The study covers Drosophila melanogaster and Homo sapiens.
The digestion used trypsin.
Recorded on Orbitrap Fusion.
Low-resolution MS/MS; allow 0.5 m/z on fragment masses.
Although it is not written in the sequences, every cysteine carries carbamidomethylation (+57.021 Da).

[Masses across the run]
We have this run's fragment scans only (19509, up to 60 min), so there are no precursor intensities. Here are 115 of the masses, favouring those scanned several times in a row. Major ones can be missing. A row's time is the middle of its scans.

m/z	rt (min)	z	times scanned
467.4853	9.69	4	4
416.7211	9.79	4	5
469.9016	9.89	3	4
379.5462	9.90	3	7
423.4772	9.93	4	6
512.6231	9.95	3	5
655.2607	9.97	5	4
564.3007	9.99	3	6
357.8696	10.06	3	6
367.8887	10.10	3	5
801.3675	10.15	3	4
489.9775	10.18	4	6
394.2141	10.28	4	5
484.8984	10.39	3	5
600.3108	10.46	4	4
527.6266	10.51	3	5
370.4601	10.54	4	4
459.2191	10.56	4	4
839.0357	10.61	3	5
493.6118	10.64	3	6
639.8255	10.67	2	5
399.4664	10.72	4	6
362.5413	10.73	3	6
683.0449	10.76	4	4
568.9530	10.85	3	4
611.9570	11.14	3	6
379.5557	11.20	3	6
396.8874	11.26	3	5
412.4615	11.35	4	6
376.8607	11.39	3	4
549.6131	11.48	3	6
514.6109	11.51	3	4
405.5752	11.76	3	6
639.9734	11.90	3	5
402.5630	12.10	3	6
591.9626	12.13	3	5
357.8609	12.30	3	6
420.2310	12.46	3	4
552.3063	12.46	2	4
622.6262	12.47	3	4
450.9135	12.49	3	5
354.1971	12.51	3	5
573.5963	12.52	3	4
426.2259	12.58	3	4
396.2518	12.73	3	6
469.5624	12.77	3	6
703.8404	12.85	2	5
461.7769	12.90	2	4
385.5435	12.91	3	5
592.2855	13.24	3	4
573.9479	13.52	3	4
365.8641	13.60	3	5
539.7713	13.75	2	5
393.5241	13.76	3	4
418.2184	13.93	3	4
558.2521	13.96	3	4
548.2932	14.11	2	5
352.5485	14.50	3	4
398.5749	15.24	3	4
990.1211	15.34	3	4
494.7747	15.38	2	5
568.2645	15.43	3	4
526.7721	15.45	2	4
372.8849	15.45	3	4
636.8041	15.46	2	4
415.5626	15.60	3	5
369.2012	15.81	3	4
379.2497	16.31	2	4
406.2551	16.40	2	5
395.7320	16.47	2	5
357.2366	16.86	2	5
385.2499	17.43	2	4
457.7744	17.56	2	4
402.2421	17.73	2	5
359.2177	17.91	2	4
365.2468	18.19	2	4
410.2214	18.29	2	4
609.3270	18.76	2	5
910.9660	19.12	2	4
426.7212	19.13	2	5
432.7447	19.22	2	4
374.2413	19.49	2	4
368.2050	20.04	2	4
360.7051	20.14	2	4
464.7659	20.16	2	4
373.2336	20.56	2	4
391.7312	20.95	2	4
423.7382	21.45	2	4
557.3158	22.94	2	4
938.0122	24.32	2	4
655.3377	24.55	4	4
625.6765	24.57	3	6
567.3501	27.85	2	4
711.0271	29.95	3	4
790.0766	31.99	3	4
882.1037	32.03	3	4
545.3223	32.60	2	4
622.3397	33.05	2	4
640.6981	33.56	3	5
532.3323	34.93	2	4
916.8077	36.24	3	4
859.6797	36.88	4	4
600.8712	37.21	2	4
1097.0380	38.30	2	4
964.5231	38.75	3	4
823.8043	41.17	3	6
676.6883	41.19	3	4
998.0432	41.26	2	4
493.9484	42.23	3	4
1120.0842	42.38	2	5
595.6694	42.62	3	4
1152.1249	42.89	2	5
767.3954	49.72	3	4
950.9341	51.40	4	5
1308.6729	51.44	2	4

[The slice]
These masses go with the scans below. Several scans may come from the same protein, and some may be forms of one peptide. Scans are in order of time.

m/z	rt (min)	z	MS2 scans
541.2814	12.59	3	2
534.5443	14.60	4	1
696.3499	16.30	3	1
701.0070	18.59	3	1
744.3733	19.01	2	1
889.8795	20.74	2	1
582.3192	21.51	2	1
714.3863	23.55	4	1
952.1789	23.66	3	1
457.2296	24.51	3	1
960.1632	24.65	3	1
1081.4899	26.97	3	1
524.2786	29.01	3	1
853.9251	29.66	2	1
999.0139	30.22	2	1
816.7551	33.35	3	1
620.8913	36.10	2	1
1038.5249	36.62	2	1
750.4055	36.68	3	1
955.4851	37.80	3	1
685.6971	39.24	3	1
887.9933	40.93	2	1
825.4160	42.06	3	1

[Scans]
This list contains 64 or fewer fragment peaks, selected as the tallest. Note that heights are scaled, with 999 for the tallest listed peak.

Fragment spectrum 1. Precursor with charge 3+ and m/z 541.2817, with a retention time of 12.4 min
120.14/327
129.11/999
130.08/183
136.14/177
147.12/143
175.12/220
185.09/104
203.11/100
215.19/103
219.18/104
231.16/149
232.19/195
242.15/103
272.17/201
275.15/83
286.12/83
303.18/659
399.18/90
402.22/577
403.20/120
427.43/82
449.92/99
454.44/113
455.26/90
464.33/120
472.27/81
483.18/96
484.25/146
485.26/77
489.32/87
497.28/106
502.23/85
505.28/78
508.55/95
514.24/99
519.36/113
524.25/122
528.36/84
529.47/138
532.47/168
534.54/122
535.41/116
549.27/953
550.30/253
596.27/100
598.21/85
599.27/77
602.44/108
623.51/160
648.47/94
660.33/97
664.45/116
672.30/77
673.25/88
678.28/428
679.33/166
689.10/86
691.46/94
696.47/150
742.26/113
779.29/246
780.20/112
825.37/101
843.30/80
Matches: {"IKGNANSGTTEFVAGR": 0.99}
Fragment matches: [(549.27, "y5"), (303.18, "y3"), (402.22, "y4"), (678.28, "y6"), (120.14, "imm F"), (550.30, "y5 iso1"), (779.29, "y7"), (175.12, "y1"), (232.19, "y2"), (679.33, "y6 iso1"), (484.25, "b5"), (403.20, "y4 iso1"), (742.26, "b8"), (780.20, "y7 iso1"), (242.15, "b2"), (825.37, "b9-H2O"), (660.33, "b13^2+ or y6-H2O"), (598.21, "b6"), (528.36, "b11-H2O^2+"), (275.15, "y5^2+"), (286.12, "y3-NH3"), (843.30, "b9")]

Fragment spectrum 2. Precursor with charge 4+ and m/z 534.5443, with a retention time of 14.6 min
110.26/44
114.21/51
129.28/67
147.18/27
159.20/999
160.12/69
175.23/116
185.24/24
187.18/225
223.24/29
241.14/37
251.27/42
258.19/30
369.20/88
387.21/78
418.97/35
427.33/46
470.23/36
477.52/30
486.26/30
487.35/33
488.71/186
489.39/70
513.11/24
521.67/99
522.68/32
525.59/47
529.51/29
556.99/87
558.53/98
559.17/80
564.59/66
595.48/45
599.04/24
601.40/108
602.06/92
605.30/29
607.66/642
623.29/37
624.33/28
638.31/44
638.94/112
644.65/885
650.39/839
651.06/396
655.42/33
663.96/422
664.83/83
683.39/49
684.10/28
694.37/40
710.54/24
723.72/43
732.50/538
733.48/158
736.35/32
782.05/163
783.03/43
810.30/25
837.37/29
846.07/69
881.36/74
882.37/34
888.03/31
Matches: {"SVEEQVHLTASTPLRPSKR": 0.99}
Fragment matches: [(159.20, "a2"), (650.39, "y17^3+"), (607.66, "y11^2+ or y16^3+"), (732.50, "y13^2+"), (663.96, "y12^2+"), (187.18, "b2"), (488.71, "y13^3+"), (782.05, "y14^2+"), (175.23, "y1"), (521.67, "y9^2+ or y14^3+"), (558.53, "y15-H2O^3+"), (556.99, "y10^2+"), (846.07, "y15^2+"), (487.35, "y4")]

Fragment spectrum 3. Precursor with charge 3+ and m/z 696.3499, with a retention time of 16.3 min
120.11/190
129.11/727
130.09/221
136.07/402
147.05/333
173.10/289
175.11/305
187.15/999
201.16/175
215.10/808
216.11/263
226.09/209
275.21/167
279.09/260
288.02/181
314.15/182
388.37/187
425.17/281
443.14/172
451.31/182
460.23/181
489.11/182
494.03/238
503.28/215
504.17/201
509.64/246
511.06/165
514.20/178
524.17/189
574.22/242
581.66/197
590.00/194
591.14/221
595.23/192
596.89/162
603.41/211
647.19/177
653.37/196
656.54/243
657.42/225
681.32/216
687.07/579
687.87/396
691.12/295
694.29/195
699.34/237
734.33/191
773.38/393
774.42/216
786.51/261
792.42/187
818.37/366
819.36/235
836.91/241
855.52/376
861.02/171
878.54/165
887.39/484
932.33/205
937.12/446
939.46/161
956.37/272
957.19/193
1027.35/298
Matches: {"TLVTTSSQNQATSDEVHLR": 0.99}
Fragment matches: [(187.15, "a2"), (215.10, "b2"), (887.39, "y16^2+"), (937.12, "y17^2+"), (773.38, "b15-H2O^2+"), (855.52, "y7"), (818.37, "b8"), (175.11, "y1"), (425.17, "y3"), (956.37, "y8"), (786.51, "y14^2+"), (836.91, "y15^2+"), (699.34, "y12^2+"), (819.36, "b8 iso1"), (603.41, "b6"), (932.33, "b9"), (653.37, "y5"), (524.17, "y4"), (314.15, "b3"), (288.02, "y2"), (514.20, "y9^2+")]

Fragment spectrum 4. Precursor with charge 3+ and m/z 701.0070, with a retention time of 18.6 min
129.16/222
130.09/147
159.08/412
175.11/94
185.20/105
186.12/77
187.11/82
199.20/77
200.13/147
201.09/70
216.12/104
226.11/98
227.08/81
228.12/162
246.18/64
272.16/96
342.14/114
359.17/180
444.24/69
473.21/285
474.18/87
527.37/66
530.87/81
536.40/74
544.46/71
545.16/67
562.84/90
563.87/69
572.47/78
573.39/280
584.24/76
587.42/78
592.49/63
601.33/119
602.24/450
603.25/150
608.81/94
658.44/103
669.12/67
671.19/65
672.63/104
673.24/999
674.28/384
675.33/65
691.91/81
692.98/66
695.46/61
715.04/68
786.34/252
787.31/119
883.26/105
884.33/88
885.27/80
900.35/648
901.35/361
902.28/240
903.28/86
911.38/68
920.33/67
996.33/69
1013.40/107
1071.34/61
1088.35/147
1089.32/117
Matches: {"SKNQNNSEWINIAENPSR": 0.99}
Fragment matches: [(673.24, "y6"), (900.35, "y8"), (602.24, "y5"), (159.08, "imm W"), (674.28, "y6 iso1"), (901.35, "y8 iso1"), (473.21, "y4"), (786.34, "y7"), (359.17, "y3"), (603.25, "y5 iso1"), (1088.35, "b9"), (787.31, "y7 iso1"), (601.33, "b10^2+"), (1089.32, "b9 iso1"), (342.14, "y3-NH3"), (1013.40, "y9"), (883.26, "y8-NH3"), (216.12, "b2"), (658.44, "b11^2+"), (175.11, "y1"), (474.18, "y4 iso1"), (584.24, "y5-H2O"), (911.38, "b16-H2O^2+"), (715.04, "b12^2+"), (920.33, "b16^2+"), (545.16, "b9^2+"), (1071.34, "b9-NH3")]

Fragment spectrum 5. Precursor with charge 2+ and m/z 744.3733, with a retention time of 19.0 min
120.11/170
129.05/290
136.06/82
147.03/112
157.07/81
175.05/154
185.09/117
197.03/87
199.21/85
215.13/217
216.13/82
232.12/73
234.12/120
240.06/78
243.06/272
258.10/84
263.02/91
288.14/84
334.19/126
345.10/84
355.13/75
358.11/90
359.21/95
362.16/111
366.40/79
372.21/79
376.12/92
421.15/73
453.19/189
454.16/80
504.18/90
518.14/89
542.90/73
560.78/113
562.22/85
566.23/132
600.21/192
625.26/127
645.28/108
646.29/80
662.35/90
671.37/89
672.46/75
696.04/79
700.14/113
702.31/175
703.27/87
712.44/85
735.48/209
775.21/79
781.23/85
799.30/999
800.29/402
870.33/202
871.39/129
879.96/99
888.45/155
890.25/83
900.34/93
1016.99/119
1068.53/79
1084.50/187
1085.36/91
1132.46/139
Matches: {"ELLDM(ox)APGPSVQSK": 0.99}
Fragment matches: [(799.30, "y8"), (800.29, "y8 iso1"), (129.05, "y1-H2O"), (243.06, "b2"), (215.13, "a2"), (735.48, "prec-H2O^2+"), (870.33, "y9"), (600.21, "b5-H2O"), (453.19, "b4-H2O"), (702.31, "y7"), (1132.46, "y11"), (871.39, "y9 iso1"), (234.12, "y2"), (147.03, "y1"), (362.16, "y3"), (645.28, "y6"), (703.27, "y7 iso1"), (345.10, "y3-NH3")]

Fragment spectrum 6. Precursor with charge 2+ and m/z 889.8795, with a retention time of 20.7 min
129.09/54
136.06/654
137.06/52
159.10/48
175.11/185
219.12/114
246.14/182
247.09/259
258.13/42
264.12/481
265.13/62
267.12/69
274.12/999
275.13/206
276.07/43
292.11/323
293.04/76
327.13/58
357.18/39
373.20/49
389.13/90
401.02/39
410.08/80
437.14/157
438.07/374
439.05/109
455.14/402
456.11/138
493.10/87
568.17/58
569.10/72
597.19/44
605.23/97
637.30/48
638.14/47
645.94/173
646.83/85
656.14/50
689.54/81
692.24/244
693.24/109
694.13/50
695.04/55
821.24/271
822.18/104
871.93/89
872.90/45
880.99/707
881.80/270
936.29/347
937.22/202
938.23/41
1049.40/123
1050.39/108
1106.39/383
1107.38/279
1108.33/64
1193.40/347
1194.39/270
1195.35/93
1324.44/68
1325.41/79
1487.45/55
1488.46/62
Matches: {"QYYMSGLDESSEDVR": 0.99}
Fragment matches: [(274.12, "y2"), (880.99, "prec-H2O^2+"), (136.06, "imm Y"), (264.12, "a2"), (455.14, "b3"), (1106.39, "y10"), (438.07, "b3-NH3"), (1193.40, "y11"), (936.29, "y8"), (292.11, "b2"), (1107.38, "y10 iso1"), (821.24, "y7"), (1194.39, "y11 iso1"), (692.24, "y6"), (937.22, "y8 iso1"), (175.11, "y1"), (437.14, "b3-H2O"), (456.11, "b3 iso1"), (1049.40, "y9"), (693.24, "y6 iso1"), (439.05, "b3-NH3 iso1"), (822.18, "y7 iso1"), (605.23, "y5"), (389.13, "y3"), (569.10, "b4-NH3"), (1324.44, "y12"), (1488.46, "b13-NH3"), (568.17, "b4-H2O"), (1487.45, "b13-H2O"), (656.14, "b5-NH3"), (597.19, "y11^2+")]

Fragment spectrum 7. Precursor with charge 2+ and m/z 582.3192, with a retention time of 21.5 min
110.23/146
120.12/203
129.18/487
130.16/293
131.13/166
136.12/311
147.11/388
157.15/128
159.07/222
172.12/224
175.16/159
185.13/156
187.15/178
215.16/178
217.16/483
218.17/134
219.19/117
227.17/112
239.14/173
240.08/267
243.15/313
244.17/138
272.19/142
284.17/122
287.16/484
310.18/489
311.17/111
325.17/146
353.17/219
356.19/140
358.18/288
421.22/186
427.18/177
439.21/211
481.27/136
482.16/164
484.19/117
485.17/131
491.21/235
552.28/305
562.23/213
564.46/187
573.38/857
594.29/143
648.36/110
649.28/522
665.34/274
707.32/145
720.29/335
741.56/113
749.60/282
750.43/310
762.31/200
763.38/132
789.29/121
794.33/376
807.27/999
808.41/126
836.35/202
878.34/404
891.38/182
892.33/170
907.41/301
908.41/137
Matches: {"QQIEILEYK": 0.99}
Fragment matches: [(573.38, "prec-H2O^2+"), (310.18, "y2"), (147.11, "y1"), (794.33, "y6"), (136.12, "imm Y"), (552.28, "y4"), (907.41, "y7"), (665.34, "y5"), (240.08, "b2-NH3"), (353.17, "b3-NH3"), (439.21, "y3"), (836.35, "b7-H2O"), (421.22, "y3-H2O"), (239.14, "b2-H2O"), (482.16, "b4-NH3"), (707.32, "b6-H2O"), (594.29, "b5-H2O"), (908.41, "y7 iso1"), (481.27, "b4-H2O"), (648.36, "y5-NH3")]

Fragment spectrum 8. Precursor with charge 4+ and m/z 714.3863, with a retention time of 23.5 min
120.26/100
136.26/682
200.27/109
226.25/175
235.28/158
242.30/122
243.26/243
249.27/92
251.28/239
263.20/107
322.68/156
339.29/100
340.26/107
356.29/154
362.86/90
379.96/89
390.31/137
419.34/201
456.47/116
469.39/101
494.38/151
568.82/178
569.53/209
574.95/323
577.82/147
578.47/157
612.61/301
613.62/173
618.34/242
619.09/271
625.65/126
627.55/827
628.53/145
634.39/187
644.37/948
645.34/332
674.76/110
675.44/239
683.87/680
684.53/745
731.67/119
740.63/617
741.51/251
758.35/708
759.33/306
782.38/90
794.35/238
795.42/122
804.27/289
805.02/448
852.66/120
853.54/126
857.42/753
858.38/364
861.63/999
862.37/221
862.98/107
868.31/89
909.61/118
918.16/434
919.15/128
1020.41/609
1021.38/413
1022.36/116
Matches: {"IHNKPTFSQTVLLQNLYVNPQNSAK": 0.99}
Fragment matches: [(861.63, "b15^2+"), (644.37, "y6"), (627.55, "b11^2+"), (857.42, "y8"), (758.35, "y7"), (136.26, "imm Y"), (683.87, "b12^2+"), (740.63, "b13^2+"), (1020.41, "y9"), (918.16, "b16^2+"), (1021.38, "y9 iso1"), (858.38, "y8 iso1"), (645.34, "y6 iso1"), (574.95, "b15^3+"), (759.33, "y7 iso1"), (612.61, "b16^3+"), (251.28, "b2"), (419.34, "y4"), (322.68, "y6^2+"), (577.82, "b10^2+"), (852.66, "b15-H2O^2+"), (456.47, "b12^3+"), (379.96, "y7^2+")]

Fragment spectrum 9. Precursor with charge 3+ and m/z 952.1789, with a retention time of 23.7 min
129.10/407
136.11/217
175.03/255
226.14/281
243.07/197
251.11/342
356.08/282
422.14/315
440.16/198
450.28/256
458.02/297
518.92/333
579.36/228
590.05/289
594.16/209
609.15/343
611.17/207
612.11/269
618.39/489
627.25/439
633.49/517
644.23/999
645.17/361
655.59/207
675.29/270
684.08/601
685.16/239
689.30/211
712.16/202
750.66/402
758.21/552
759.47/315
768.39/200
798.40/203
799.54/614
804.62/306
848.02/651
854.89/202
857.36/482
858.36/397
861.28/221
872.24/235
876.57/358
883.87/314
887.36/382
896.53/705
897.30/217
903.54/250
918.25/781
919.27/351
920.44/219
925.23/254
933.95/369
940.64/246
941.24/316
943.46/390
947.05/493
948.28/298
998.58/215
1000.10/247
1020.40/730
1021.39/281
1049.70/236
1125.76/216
Same neutral mass as scan 8, in a different charge state and at about the same time. The peaks in common include scan 8's b2, b12^2+, b15^2+, b16^2+, y6, y7, y8 and y9.
Matches: {"IHNKPTFSQTVLLQNLYVNPQNSAK": 0.90}
Fragment matches: [(644.23, "y6"), (918.25, "b16^2+"), (1020.40, "y9"), (684.08, "b12^2+"), (758.21, "y7"), (857.36, "y8"), (627.25, "b11^2+ or y6-NH3"), (129.10, "y1-H2O"), (645.17, "y6 iso1"), (251.11, "b2"), (804.62, "b14^2+"), (1021.39, "y9 iso1"), (675.29, "b12-NH3^2+ or b12-H2O^2+"), (903.54, "b24^3+"), (861.28, "b15^2+"), (136.11, "imm Y")]

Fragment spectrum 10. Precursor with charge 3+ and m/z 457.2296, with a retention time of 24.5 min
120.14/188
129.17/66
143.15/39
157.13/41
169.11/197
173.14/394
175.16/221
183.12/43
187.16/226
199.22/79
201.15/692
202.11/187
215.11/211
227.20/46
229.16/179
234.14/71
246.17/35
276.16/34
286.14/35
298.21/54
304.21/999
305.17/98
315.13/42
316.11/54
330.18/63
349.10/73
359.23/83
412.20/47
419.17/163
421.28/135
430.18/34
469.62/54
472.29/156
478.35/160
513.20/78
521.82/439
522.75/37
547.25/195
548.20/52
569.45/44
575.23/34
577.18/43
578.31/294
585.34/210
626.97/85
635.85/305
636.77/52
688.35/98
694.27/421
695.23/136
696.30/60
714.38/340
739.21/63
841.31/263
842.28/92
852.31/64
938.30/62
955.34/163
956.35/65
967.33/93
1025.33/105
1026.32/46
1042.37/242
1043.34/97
Matches: {"VDLSNFFKDER": 0.99}
Fragment matches: [(304.21, "y2"), (521.82, "y8^2+"), (694.27, "y5"), (635.85, "y10^2+"), (578.31, "y9^2+"), (841.31, "y6"), (1042.37, "y8"), (187.16, "a2"), (175.16, "y1"), (215.11, "b2"), (547.25, "y4"), (120.14, "imm F"), (955.34, "y7"), (419.17, "y3"), (478.35, "y7^2+"), (695.23, "y5 iso1"), (421.28, "y6^2+"), (1043.34, "y8 iso1"), (842.28, "y6 iso1"), (626.97, "y10-H2O^2+"), (956.35, "y7 iso1"), (548.20, "y4 iso1"), (157.13, "y1-H2O"), (286.14, "y2-H2O")]

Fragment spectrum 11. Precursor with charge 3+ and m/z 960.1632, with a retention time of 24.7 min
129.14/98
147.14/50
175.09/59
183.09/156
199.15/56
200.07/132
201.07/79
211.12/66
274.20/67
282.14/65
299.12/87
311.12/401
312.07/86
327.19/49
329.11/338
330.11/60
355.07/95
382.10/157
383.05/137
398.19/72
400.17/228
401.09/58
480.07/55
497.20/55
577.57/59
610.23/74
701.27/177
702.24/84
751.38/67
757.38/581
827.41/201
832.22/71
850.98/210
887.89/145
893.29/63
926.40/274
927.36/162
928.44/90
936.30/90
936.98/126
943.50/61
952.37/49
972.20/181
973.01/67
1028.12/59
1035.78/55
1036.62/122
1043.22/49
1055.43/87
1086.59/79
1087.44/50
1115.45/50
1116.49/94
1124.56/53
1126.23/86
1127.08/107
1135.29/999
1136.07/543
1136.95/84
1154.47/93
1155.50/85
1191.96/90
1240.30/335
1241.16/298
Matches: {"EAQAPLPTQASTSTLLDVEPKPSNEVR": 0.99}
Fragment matches: [(1135.29, "y21^2+"), (757.38, "y21^3+"), (311.12, "b3-H2O"), (329.11, "b3"), (1240.30, "y23^2+"), (926.40, "y8"), (400.17, "b4"), (850.98, "y24^3+"), (827.41, "y23^3+"), (972.20, "y18^2+"), (701.27, "y6"), (927.36, "y8 iso1"), (382.10, "b4-H2O"), (183.09, "b2-H2O"), (936.98, "y17^2+"), (1154.47, "y10"), (1191.96, "y22^2+"), (1055.43, "y9"), (1126.23, "y21-H2O^2+"), (1155.50, "y10 iso1"), (702.24, "y6 iso1"), (1086.59, "y20^2+"), (610.23, "b6"), (274.20, "y2"), (893.29, "y16^2+"), (175.09, "y1"), (401.09, "b4 iso1"), (497.20, "b5")]

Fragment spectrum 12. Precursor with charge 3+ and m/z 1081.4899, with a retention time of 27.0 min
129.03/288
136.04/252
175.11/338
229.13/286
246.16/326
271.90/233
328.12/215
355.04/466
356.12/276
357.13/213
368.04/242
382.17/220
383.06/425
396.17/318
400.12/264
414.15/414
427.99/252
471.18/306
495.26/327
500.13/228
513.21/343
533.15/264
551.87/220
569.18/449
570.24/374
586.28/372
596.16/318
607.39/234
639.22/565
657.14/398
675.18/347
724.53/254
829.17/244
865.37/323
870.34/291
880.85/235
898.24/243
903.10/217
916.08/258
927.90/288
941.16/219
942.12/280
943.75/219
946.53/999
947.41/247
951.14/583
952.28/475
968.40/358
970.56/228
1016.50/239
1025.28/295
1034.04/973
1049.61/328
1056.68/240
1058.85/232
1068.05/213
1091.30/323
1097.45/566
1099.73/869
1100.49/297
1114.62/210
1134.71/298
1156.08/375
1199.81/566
Matches: {"DAASTSAAVASIMPDDAASSAGVSDYFDHKER": 0.90}
Fragment matches: [(1034.04, "y19^2+"), (1099.73, "y20^2+"), (1199.81, "y22^2+"), (569.18, "y4"), (1156.08, "y21^2+"), (675.18, "b8"), (175.11, "y1"), (870.34, "y16^2+"), (927.90, "y17^2+"), (533.15, "b6"), (427.99, "b5-H2O"), (136.04, "imm Y")]

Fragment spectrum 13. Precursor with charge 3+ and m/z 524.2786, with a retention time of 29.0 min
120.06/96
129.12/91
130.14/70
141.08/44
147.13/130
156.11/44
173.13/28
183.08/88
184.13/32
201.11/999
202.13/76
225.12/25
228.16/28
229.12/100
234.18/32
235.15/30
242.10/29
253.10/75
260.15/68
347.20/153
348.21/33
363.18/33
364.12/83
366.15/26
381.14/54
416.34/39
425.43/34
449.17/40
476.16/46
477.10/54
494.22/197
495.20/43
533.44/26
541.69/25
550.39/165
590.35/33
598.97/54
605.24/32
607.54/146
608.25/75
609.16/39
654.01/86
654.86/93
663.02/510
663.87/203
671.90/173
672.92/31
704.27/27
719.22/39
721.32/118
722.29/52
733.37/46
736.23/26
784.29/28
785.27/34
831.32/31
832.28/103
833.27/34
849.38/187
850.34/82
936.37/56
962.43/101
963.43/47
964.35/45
Matches: {"DLQDHIQNLFSLK": 0.99}
Fragment matches: [(201.11, "a2"), (663.02, "y11-H2O^2+"), (494.22, "y4"), (849.38, "y7"), (671.90, "y11^2+"), (550.39, "y9^2+"), (347.20, "y3"), (147.13, "y1"), (721.32, "y6"), (962.43, "y8"), (229.12, "b2"), (120.06, "imm F"), (129.12, "y1-H2O"), (260.15, "y2"), (963.43, "y8 iso1"), (495.20, "y4 iso1"), (242.10, "y2-H2O")]

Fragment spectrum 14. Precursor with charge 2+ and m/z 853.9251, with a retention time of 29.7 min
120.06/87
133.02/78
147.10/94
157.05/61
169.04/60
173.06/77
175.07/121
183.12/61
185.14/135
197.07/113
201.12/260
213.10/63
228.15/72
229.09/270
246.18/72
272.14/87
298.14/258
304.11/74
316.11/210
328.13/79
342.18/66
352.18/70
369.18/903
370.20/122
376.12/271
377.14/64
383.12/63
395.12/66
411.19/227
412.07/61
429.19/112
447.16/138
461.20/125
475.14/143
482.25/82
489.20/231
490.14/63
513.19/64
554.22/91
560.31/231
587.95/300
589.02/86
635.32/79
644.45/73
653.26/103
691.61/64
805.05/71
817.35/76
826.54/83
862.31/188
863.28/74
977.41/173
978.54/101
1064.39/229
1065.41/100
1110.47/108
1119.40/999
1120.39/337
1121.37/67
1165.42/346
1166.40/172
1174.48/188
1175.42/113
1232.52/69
Matches: {"DISLLTSDGCYLPPR": 0.99}
Fragment matches: [(369.18, "y3"), (1165.42, "y10"), (229.09, "b2"), (201.12, "a2"), (298.14, "b3-H2O"), (489.20, "y8^2+"), (1064.39, "y9"), (411.19, "b4-H2O"), (316.11, "b3"), (862.31, "y7"), (977.41, "y8"), (1166.40, "y10 iso1"), (370.20, "y3 iso1"), (175.07, "y1"), (429.19, "b4"), (978.54, "y8 iso1"), (1065.41, "y9 iso1"), (272.14, "y2"), (482.25, "y4"), (817.35, "a8"), (863.28, "y7 iso1"), (352.18, "y3-NH3"), (157.05, "y1-H2O"), (412.07, "b4-H2O iso1")]

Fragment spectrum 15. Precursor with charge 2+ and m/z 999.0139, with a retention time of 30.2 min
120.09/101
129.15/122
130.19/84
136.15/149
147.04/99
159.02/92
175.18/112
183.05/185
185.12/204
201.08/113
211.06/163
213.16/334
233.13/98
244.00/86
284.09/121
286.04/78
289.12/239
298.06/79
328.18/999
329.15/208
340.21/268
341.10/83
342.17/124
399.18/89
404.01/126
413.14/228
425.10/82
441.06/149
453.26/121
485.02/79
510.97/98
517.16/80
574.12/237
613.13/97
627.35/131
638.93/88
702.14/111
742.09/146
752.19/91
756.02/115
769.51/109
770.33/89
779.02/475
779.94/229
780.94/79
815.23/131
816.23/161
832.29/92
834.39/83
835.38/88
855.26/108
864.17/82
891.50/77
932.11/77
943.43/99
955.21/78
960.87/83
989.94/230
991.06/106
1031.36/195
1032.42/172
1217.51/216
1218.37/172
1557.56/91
Matches: {"LVDLPLEGETDLQGLDNR": 0.99}
Fragment matches: [(328.18, "b3"), (779.02, "y14^2+"), (213.16, "b2"), (289.12, "y2"), (574.12, "y5"), (989.94, "prec-H2O^2+"), (413.14, "a4"), (1217.51, "y11"), (185.12, "a2"), (1031.36, "y9"), (1218.37, "y11 iso1"), (441.06, "b4"), (815.23, "y7"), (404.01, "y3"), (175.18, "y1"), (702.14, "y6"), (752.19, "a7"), (835.38, "y15^2+"), (517.16, "y4")]

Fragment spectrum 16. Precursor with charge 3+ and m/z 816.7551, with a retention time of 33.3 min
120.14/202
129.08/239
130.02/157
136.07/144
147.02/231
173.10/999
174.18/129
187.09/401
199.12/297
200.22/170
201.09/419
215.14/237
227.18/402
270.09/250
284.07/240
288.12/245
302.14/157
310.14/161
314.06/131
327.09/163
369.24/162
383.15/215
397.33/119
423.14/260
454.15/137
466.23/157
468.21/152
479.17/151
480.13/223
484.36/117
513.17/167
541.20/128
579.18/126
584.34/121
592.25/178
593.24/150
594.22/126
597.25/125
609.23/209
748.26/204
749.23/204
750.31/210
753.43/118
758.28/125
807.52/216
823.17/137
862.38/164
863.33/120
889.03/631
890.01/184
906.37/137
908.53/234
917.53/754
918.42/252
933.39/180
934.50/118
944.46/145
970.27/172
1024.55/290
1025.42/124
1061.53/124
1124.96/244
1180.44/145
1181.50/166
Matches: {"TVSLTLGPGDTILTCHLMDLYK": 0.99}
Fragment matches: [(173.10, "a2"), (917.53, "y16^2+"), (889.03, "y15^2+"), (201.09, "b2"), (1024.55, "y18^2+ or b11-H2O"), (423.14, "y3"), (270.09, "b3-H2O or y4^2+"), (288.12, "b3"), (1124.96, "y20^2+"), (129.08, "y1-H2O"), (147.02, "y1"), (383.15, "b4-H2O"), (750.31, "y20^3+"), (310.14, "y2"), (1180.44, "y9"), (136.07, "imm Y"), (597.25, "b6-H2O")]

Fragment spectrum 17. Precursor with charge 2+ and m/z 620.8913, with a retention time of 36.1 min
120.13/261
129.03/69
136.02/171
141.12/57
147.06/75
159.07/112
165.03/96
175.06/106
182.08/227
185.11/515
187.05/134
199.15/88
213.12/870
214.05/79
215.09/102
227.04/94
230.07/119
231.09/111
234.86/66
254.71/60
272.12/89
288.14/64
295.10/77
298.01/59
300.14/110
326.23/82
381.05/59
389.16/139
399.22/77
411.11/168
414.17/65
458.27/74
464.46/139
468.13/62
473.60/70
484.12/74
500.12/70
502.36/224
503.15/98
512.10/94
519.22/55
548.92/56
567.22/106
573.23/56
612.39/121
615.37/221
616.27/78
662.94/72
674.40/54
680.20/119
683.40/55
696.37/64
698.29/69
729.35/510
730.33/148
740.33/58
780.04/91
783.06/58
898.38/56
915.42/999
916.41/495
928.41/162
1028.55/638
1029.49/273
Matches: {"VLIWNLLTLR": 0.99}
Fragment matches: [(915.42, "y7"), (213.12, "b2"), (1028.55, "y8"), (185.11, "a2"), (729.35, "y6"), (916.41, "y7 iso1"), (1029.49, "y8 iso1"), (502.36, "y4"), (615.37, "y5"), (730.33, "y6 iso1"), (389.16, "y3"), (159.07, "imm W"), (175.06, "y1"), (326.23, "b3"), (616.27, "y5 iso1"), (458.27, "y7^2+"), (288.14, "y2"), (898.38, "y7-NH3")]

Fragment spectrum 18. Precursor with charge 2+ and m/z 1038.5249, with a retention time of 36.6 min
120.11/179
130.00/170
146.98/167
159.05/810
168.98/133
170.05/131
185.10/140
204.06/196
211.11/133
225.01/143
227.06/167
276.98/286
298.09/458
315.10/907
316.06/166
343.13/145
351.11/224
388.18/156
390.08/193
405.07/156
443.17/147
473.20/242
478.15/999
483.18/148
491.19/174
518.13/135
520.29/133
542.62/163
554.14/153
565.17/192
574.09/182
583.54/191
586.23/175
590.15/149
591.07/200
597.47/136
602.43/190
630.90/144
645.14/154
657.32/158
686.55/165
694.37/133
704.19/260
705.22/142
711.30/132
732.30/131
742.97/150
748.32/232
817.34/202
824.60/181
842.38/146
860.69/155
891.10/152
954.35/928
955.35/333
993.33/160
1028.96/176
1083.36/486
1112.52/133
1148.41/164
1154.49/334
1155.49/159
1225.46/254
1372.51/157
Matches: {"WQYLLFAAEPYETIGFK": 0.99}
Fragment matches: [(478.15, "b3"), (954.35, "y8"), (315.10, "b2"), (1083.36, "y9"), (298.09, "b2-NH3"), (1154.49, "y10"), (955.35, "y8 iso1"), (276.98, "y2-NH3"), (704.19, "b5"), (1225.46, "y11"), (351.11, "y3"), (591.07, "b4"), (565.17, "y5"), (574.09, "b4-NH3"), (130.00, "y1-NH3"), (146.98, "y1"), (993.33, "b8"), (1155.49, "y10 iso1"), (1372.51, "y12"), (705.22, "b5 iso1"), (694.37, "y6")]

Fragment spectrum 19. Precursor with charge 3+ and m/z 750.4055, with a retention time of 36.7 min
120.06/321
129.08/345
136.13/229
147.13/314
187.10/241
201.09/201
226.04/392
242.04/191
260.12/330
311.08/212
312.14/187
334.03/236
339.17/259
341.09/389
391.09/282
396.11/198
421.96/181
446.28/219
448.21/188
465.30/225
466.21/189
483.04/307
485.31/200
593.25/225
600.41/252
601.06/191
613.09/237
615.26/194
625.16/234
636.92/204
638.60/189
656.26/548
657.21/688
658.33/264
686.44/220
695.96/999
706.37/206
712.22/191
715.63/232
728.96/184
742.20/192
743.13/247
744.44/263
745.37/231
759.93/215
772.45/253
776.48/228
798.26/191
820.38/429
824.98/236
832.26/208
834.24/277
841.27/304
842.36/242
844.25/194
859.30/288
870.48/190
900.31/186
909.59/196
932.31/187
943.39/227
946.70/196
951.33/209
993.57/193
Matches: {"QKFENLVPQDVMNLFSVLK": 0.99}
Fragment matches: [(695.96, "y12^2+"), (820.38, "y7"), (341.09, "y3-H2O"), (129.08, "b2^2+ or y1-H2O"), (260.12, "y2"), (120.06, "imm F"), (147.13, "y1"), (859.30, "b7"), (744.44, "prec-H2O^3+"), (772.45, "b13^2+"), (600.41, "b10^2+"), (715.63, "b12^2+"), (593.25, "y5"), (446.28, "y4"), (951.33, "y8"), (706.37, "y6"), (242.04, "y2-H2O")]

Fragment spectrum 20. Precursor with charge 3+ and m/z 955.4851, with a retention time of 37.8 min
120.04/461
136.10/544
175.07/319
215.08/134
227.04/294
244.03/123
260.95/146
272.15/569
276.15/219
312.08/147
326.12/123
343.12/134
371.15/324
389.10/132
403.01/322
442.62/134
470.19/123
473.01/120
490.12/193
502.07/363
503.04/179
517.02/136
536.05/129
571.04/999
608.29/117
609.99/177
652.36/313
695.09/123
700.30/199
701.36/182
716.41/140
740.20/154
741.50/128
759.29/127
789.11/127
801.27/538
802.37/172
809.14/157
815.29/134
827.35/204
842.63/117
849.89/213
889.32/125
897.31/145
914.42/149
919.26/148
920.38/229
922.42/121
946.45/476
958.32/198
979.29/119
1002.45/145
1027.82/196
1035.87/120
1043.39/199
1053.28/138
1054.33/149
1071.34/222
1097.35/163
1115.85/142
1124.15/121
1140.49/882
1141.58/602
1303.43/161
Matches: {"ELSN(deam)GQQSLLFQVDYPEITESIVPR with an M+1 precursor": 0.85}
Fragment matches: [(571.04, "y5"), (1140.49, "y10"), (1141.58, "y10 iso1"), (272.15, "y2"), (136.10, "imm Y"), (801.27, "y7"), (120.04, "imm F"), (502.07, "b5"), (371.15, "y3"), (175.07, "y1"), (652.36, "y11^2+"), (1071.34, "b10"), (700.30, "y6"), (1043.39, "y9"), (958.32, "b9"), (802.37, "y7 iso1"), (1303.43, "y11"), (740.20, "b7-H2O"), (1054.33, "b10-NH3"), (914.42, "y8"), (312.08, "b3-H2O"), (897.31, "y15^2+ or y8-NH3"), (1053.28, "y18^2+ or b10-H2O"), (215.08, "a2"), (759.29, "y13^2+")]

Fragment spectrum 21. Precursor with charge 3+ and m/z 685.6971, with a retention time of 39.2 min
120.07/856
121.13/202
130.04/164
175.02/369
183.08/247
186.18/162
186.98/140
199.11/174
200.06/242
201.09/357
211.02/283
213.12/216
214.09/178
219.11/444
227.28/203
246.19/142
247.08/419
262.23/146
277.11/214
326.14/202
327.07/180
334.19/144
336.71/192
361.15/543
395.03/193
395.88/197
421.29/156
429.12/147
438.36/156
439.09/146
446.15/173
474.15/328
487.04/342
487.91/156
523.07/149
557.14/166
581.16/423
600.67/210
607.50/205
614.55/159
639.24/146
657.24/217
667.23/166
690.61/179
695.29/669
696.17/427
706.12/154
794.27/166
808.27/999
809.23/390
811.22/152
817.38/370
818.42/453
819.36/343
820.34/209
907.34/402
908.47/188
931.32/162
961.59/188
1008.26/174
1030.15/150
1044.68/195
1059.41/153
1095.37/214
Matches: {"FVNLPIFESTVLNCFVR": 0.99}
Fragment matches: [(808.27, "y6"), (120.07, "imm F"), (695.29, "y5"), (361.15, "b3"), (219.11, "a2"), (581.16, "y4"), (247.08, "b2"), (907.34, "y7"), (809.23, "y6 iso1"), (175.02, "y1"), (474.15, "b4"), (211.02, "y3^2+"), (1095.37, "y9"), (908.47, "y7 iso1"), (446.15, "a4"), (667.23, "b6-NH3"), (421.29, "y3")]

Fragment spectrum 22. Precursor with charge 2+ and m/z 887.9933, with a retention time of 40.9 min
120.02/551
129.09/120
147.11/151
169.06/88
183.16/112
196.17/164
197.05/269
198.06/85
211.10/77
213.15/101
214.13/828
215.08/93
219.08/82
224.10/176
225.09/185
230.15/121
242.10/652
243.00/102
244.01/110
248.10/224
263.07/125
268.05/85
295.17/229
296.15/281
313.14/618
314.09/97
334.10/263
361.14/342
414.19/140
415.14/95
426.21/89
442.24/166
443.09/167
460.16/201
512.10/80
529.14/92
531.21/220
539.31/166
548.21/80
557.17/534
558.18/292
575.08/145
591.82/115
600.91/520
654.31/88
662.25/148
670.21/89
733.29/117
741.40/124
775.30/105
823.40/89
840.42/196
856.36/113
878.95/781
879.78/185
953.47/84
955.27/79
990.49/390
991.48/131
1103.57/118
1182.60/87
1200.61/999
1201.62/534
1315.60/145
Matches: {"QLAFDPLTNLMAVITK": 0.99}
Fragment matches: [(1200.61, "y11"), (214.13, "a2"), (878.95, "prec-H2O^2+"), (242.10, "b2"), (313.14, "b3"), (120.02, "imm F"), (557.17, "b5-H2O"), (1201.62, "y11 iso1"), (600.91, "y11^2+"), (990.49, "y9"), (361.14, "y3"), (296.15, "b3-NH3"), (295.17, "b3-H2O"), (248.10, "y2"), (531.21, "y5"), (460.16, "b4 or y4"), (225.09, "b2-NH3"), (224.10, "b2-H2O"), (443.09, "b4-NH3"), (442.24, "y4-H2O or b4-H2O"), (147.11, "y1"), (662.25, "y6"), (575.08, "b5"), (1315.60, "y12 or b12"), (991.48, "y9 iso1"), (129.09, "y1-H2O"), (1103.57, "y10"), (775.30, "y7"), (654.31, "b6-H2O"), (1182.60, "y11-H2O")]

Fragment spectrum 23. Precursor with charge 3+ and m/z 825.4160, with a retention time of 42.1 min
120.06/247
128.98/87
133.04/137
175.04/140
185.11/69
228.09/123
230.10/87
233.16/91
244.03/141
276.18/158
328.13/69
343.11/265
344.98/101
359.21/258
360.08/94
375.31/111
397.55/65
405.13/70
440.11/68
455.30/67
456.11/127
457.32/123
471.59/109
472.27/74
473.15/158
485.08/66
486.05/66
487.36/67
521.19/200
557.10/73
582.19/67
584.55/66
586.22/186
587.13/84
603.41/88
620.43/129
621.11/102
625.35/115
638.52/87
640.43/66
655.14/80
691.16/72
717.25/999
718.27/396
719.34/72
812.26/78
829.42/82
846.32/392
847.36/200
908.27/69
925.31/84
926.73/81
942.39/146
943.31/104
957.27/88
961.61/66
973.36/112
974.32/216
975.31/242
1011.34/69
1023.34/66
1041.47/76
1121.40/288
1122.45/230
Matches: {"DQTQLQDIVQALFQEPYNPAR": 0.99}
Fragment matches: [(717.25, "y6 or y12^2+"), (846.32, "y7"), (1121.40, "y9"), (343.11, "y3"), (359.21, "y6^2+"), (120.06, "imm F"), (1122.45, "y9 iso1"), (974.32, "y8"), (847.36, "y7 iso1"), (586.22, "b5"), (473.15, "b4"), (942.39, "b8"), (244.03, "b2"), (175.04, "y1"), (456.11, "b4-NH3"), (228.09, "y2-H2O"), (943.31, "b8 iso1"), (344.98, "b3"), (925.31, "b8-NH3"), (587.13, "b5 iso1"), (829.42, "b7 or y7-NH3"), (812.26, "b7-NH3"), (1041.47, "b9"), (328.13, "b3-NH3"), (440.11, "y4-NH3")]

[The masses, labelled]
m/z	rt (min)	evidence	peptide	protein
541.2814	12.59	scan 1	IKGNANSGTTEFVAGR	coil
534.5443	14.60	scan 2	SVEEQVHLTASTPLRPSKR	coil
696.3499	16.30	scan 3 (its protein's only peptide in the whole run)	TLVTTSSQNQATSDEVHLR	Uncharacterized protein, isoform B (M9PDR6) (rests on one peptide)
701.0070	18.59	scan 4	SKNQNNSEWINIAENPSR	coil
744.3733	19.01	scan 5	ELLDM(ox)APGPSVQSK	coil
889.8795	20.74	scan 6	QYYMSGLDESSEDVR	coil
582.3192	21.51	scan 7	QQIEILEYK	coil
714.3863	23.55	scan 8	IHNKPTFSQTVLLQNLYVNPQNSAK	U2af38
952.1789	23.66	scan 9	IHNKPTFSQTVLLQNLYVNPQNSAK	U2af38
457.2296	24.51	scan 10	VDLSNFFKDER	coil
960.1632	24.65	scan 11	EAQAPLPTQASTSTLLDVEPKPSNEVR	Rtf1
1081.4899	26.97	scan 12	DAASTSAAVASIMPDDAASSAGVSDYFDHKER	Rtf1
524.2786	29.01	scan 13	DLQDHIQNLFSLK	coil
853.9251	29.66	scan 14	DISLLTSDGCYLPPR	coil
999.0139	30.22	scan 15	LVDLPLEGETDLQGLDNR	FI12406p (Q9VIG1)
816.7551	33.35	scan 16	TVSLTLGPGDTILTCHLMDLYK	FI12406p (Q9VIG1)
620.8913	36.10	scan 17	VLIWNLLTLR	FI12406p (Q9VIG1)
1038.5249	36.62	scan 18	WQYLLFAAEPYETIGFK	Sf3a2
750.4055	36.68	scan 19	QKFENLVPQDVMNLFSVLK	FI12406p (Q9VIG1)
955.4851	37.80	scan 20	ELSN(deam)GQQSLLFQVDYPEITESIVPR with an M+1 precursor	Sf3a2
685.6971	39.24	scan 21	FVNLPIFESTVLNCFVR	Rtf1
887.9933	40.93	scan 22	QLAFDPLTNLMAVITK	FI12406p (Q9VIG1)
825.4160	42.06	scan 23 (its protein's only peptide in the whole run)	DQTQLQDIVQALFQEPYNPAR	Zw10 (rests on one peptide)

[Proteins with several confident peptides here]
- Scans 1, 2, 4, 5, 6, 7, 10, 13 and 14: 9 peptides of Coilin (coil, A1Z7A8, Drosophila melanogaster). These scans cover residues 8-18, 34-61, 102-138, 143-156, 320-328, 557-572 and 600-614 of its 634 residues.
- Scans 11, 12 and 21: 3 peptides of RNA polymerase-associated protein Rtf1 (Rtf1, Q9W261, Drosophila melanogaster). These scans cover residues 242-268, 281-312 and 447-463 of its 775 residues.
- Scans 15, 16, 17, 19 and 22: 5 peptides of FI12406p (l(2)05287, Q9VIG1, Drosophila melanogaster). These scans cover residues 97-118, 707-725, 790-799, 810-825 and 1041-1058 of its 1071 residues.
- Scans 18 and 20: 2 peptides of Splicing factor 3A subunit 2 (Sf3a2, Q9VU15, Drosophila melanogaster). These scans cover residues 125-149 and 167-183 of its 264 residues.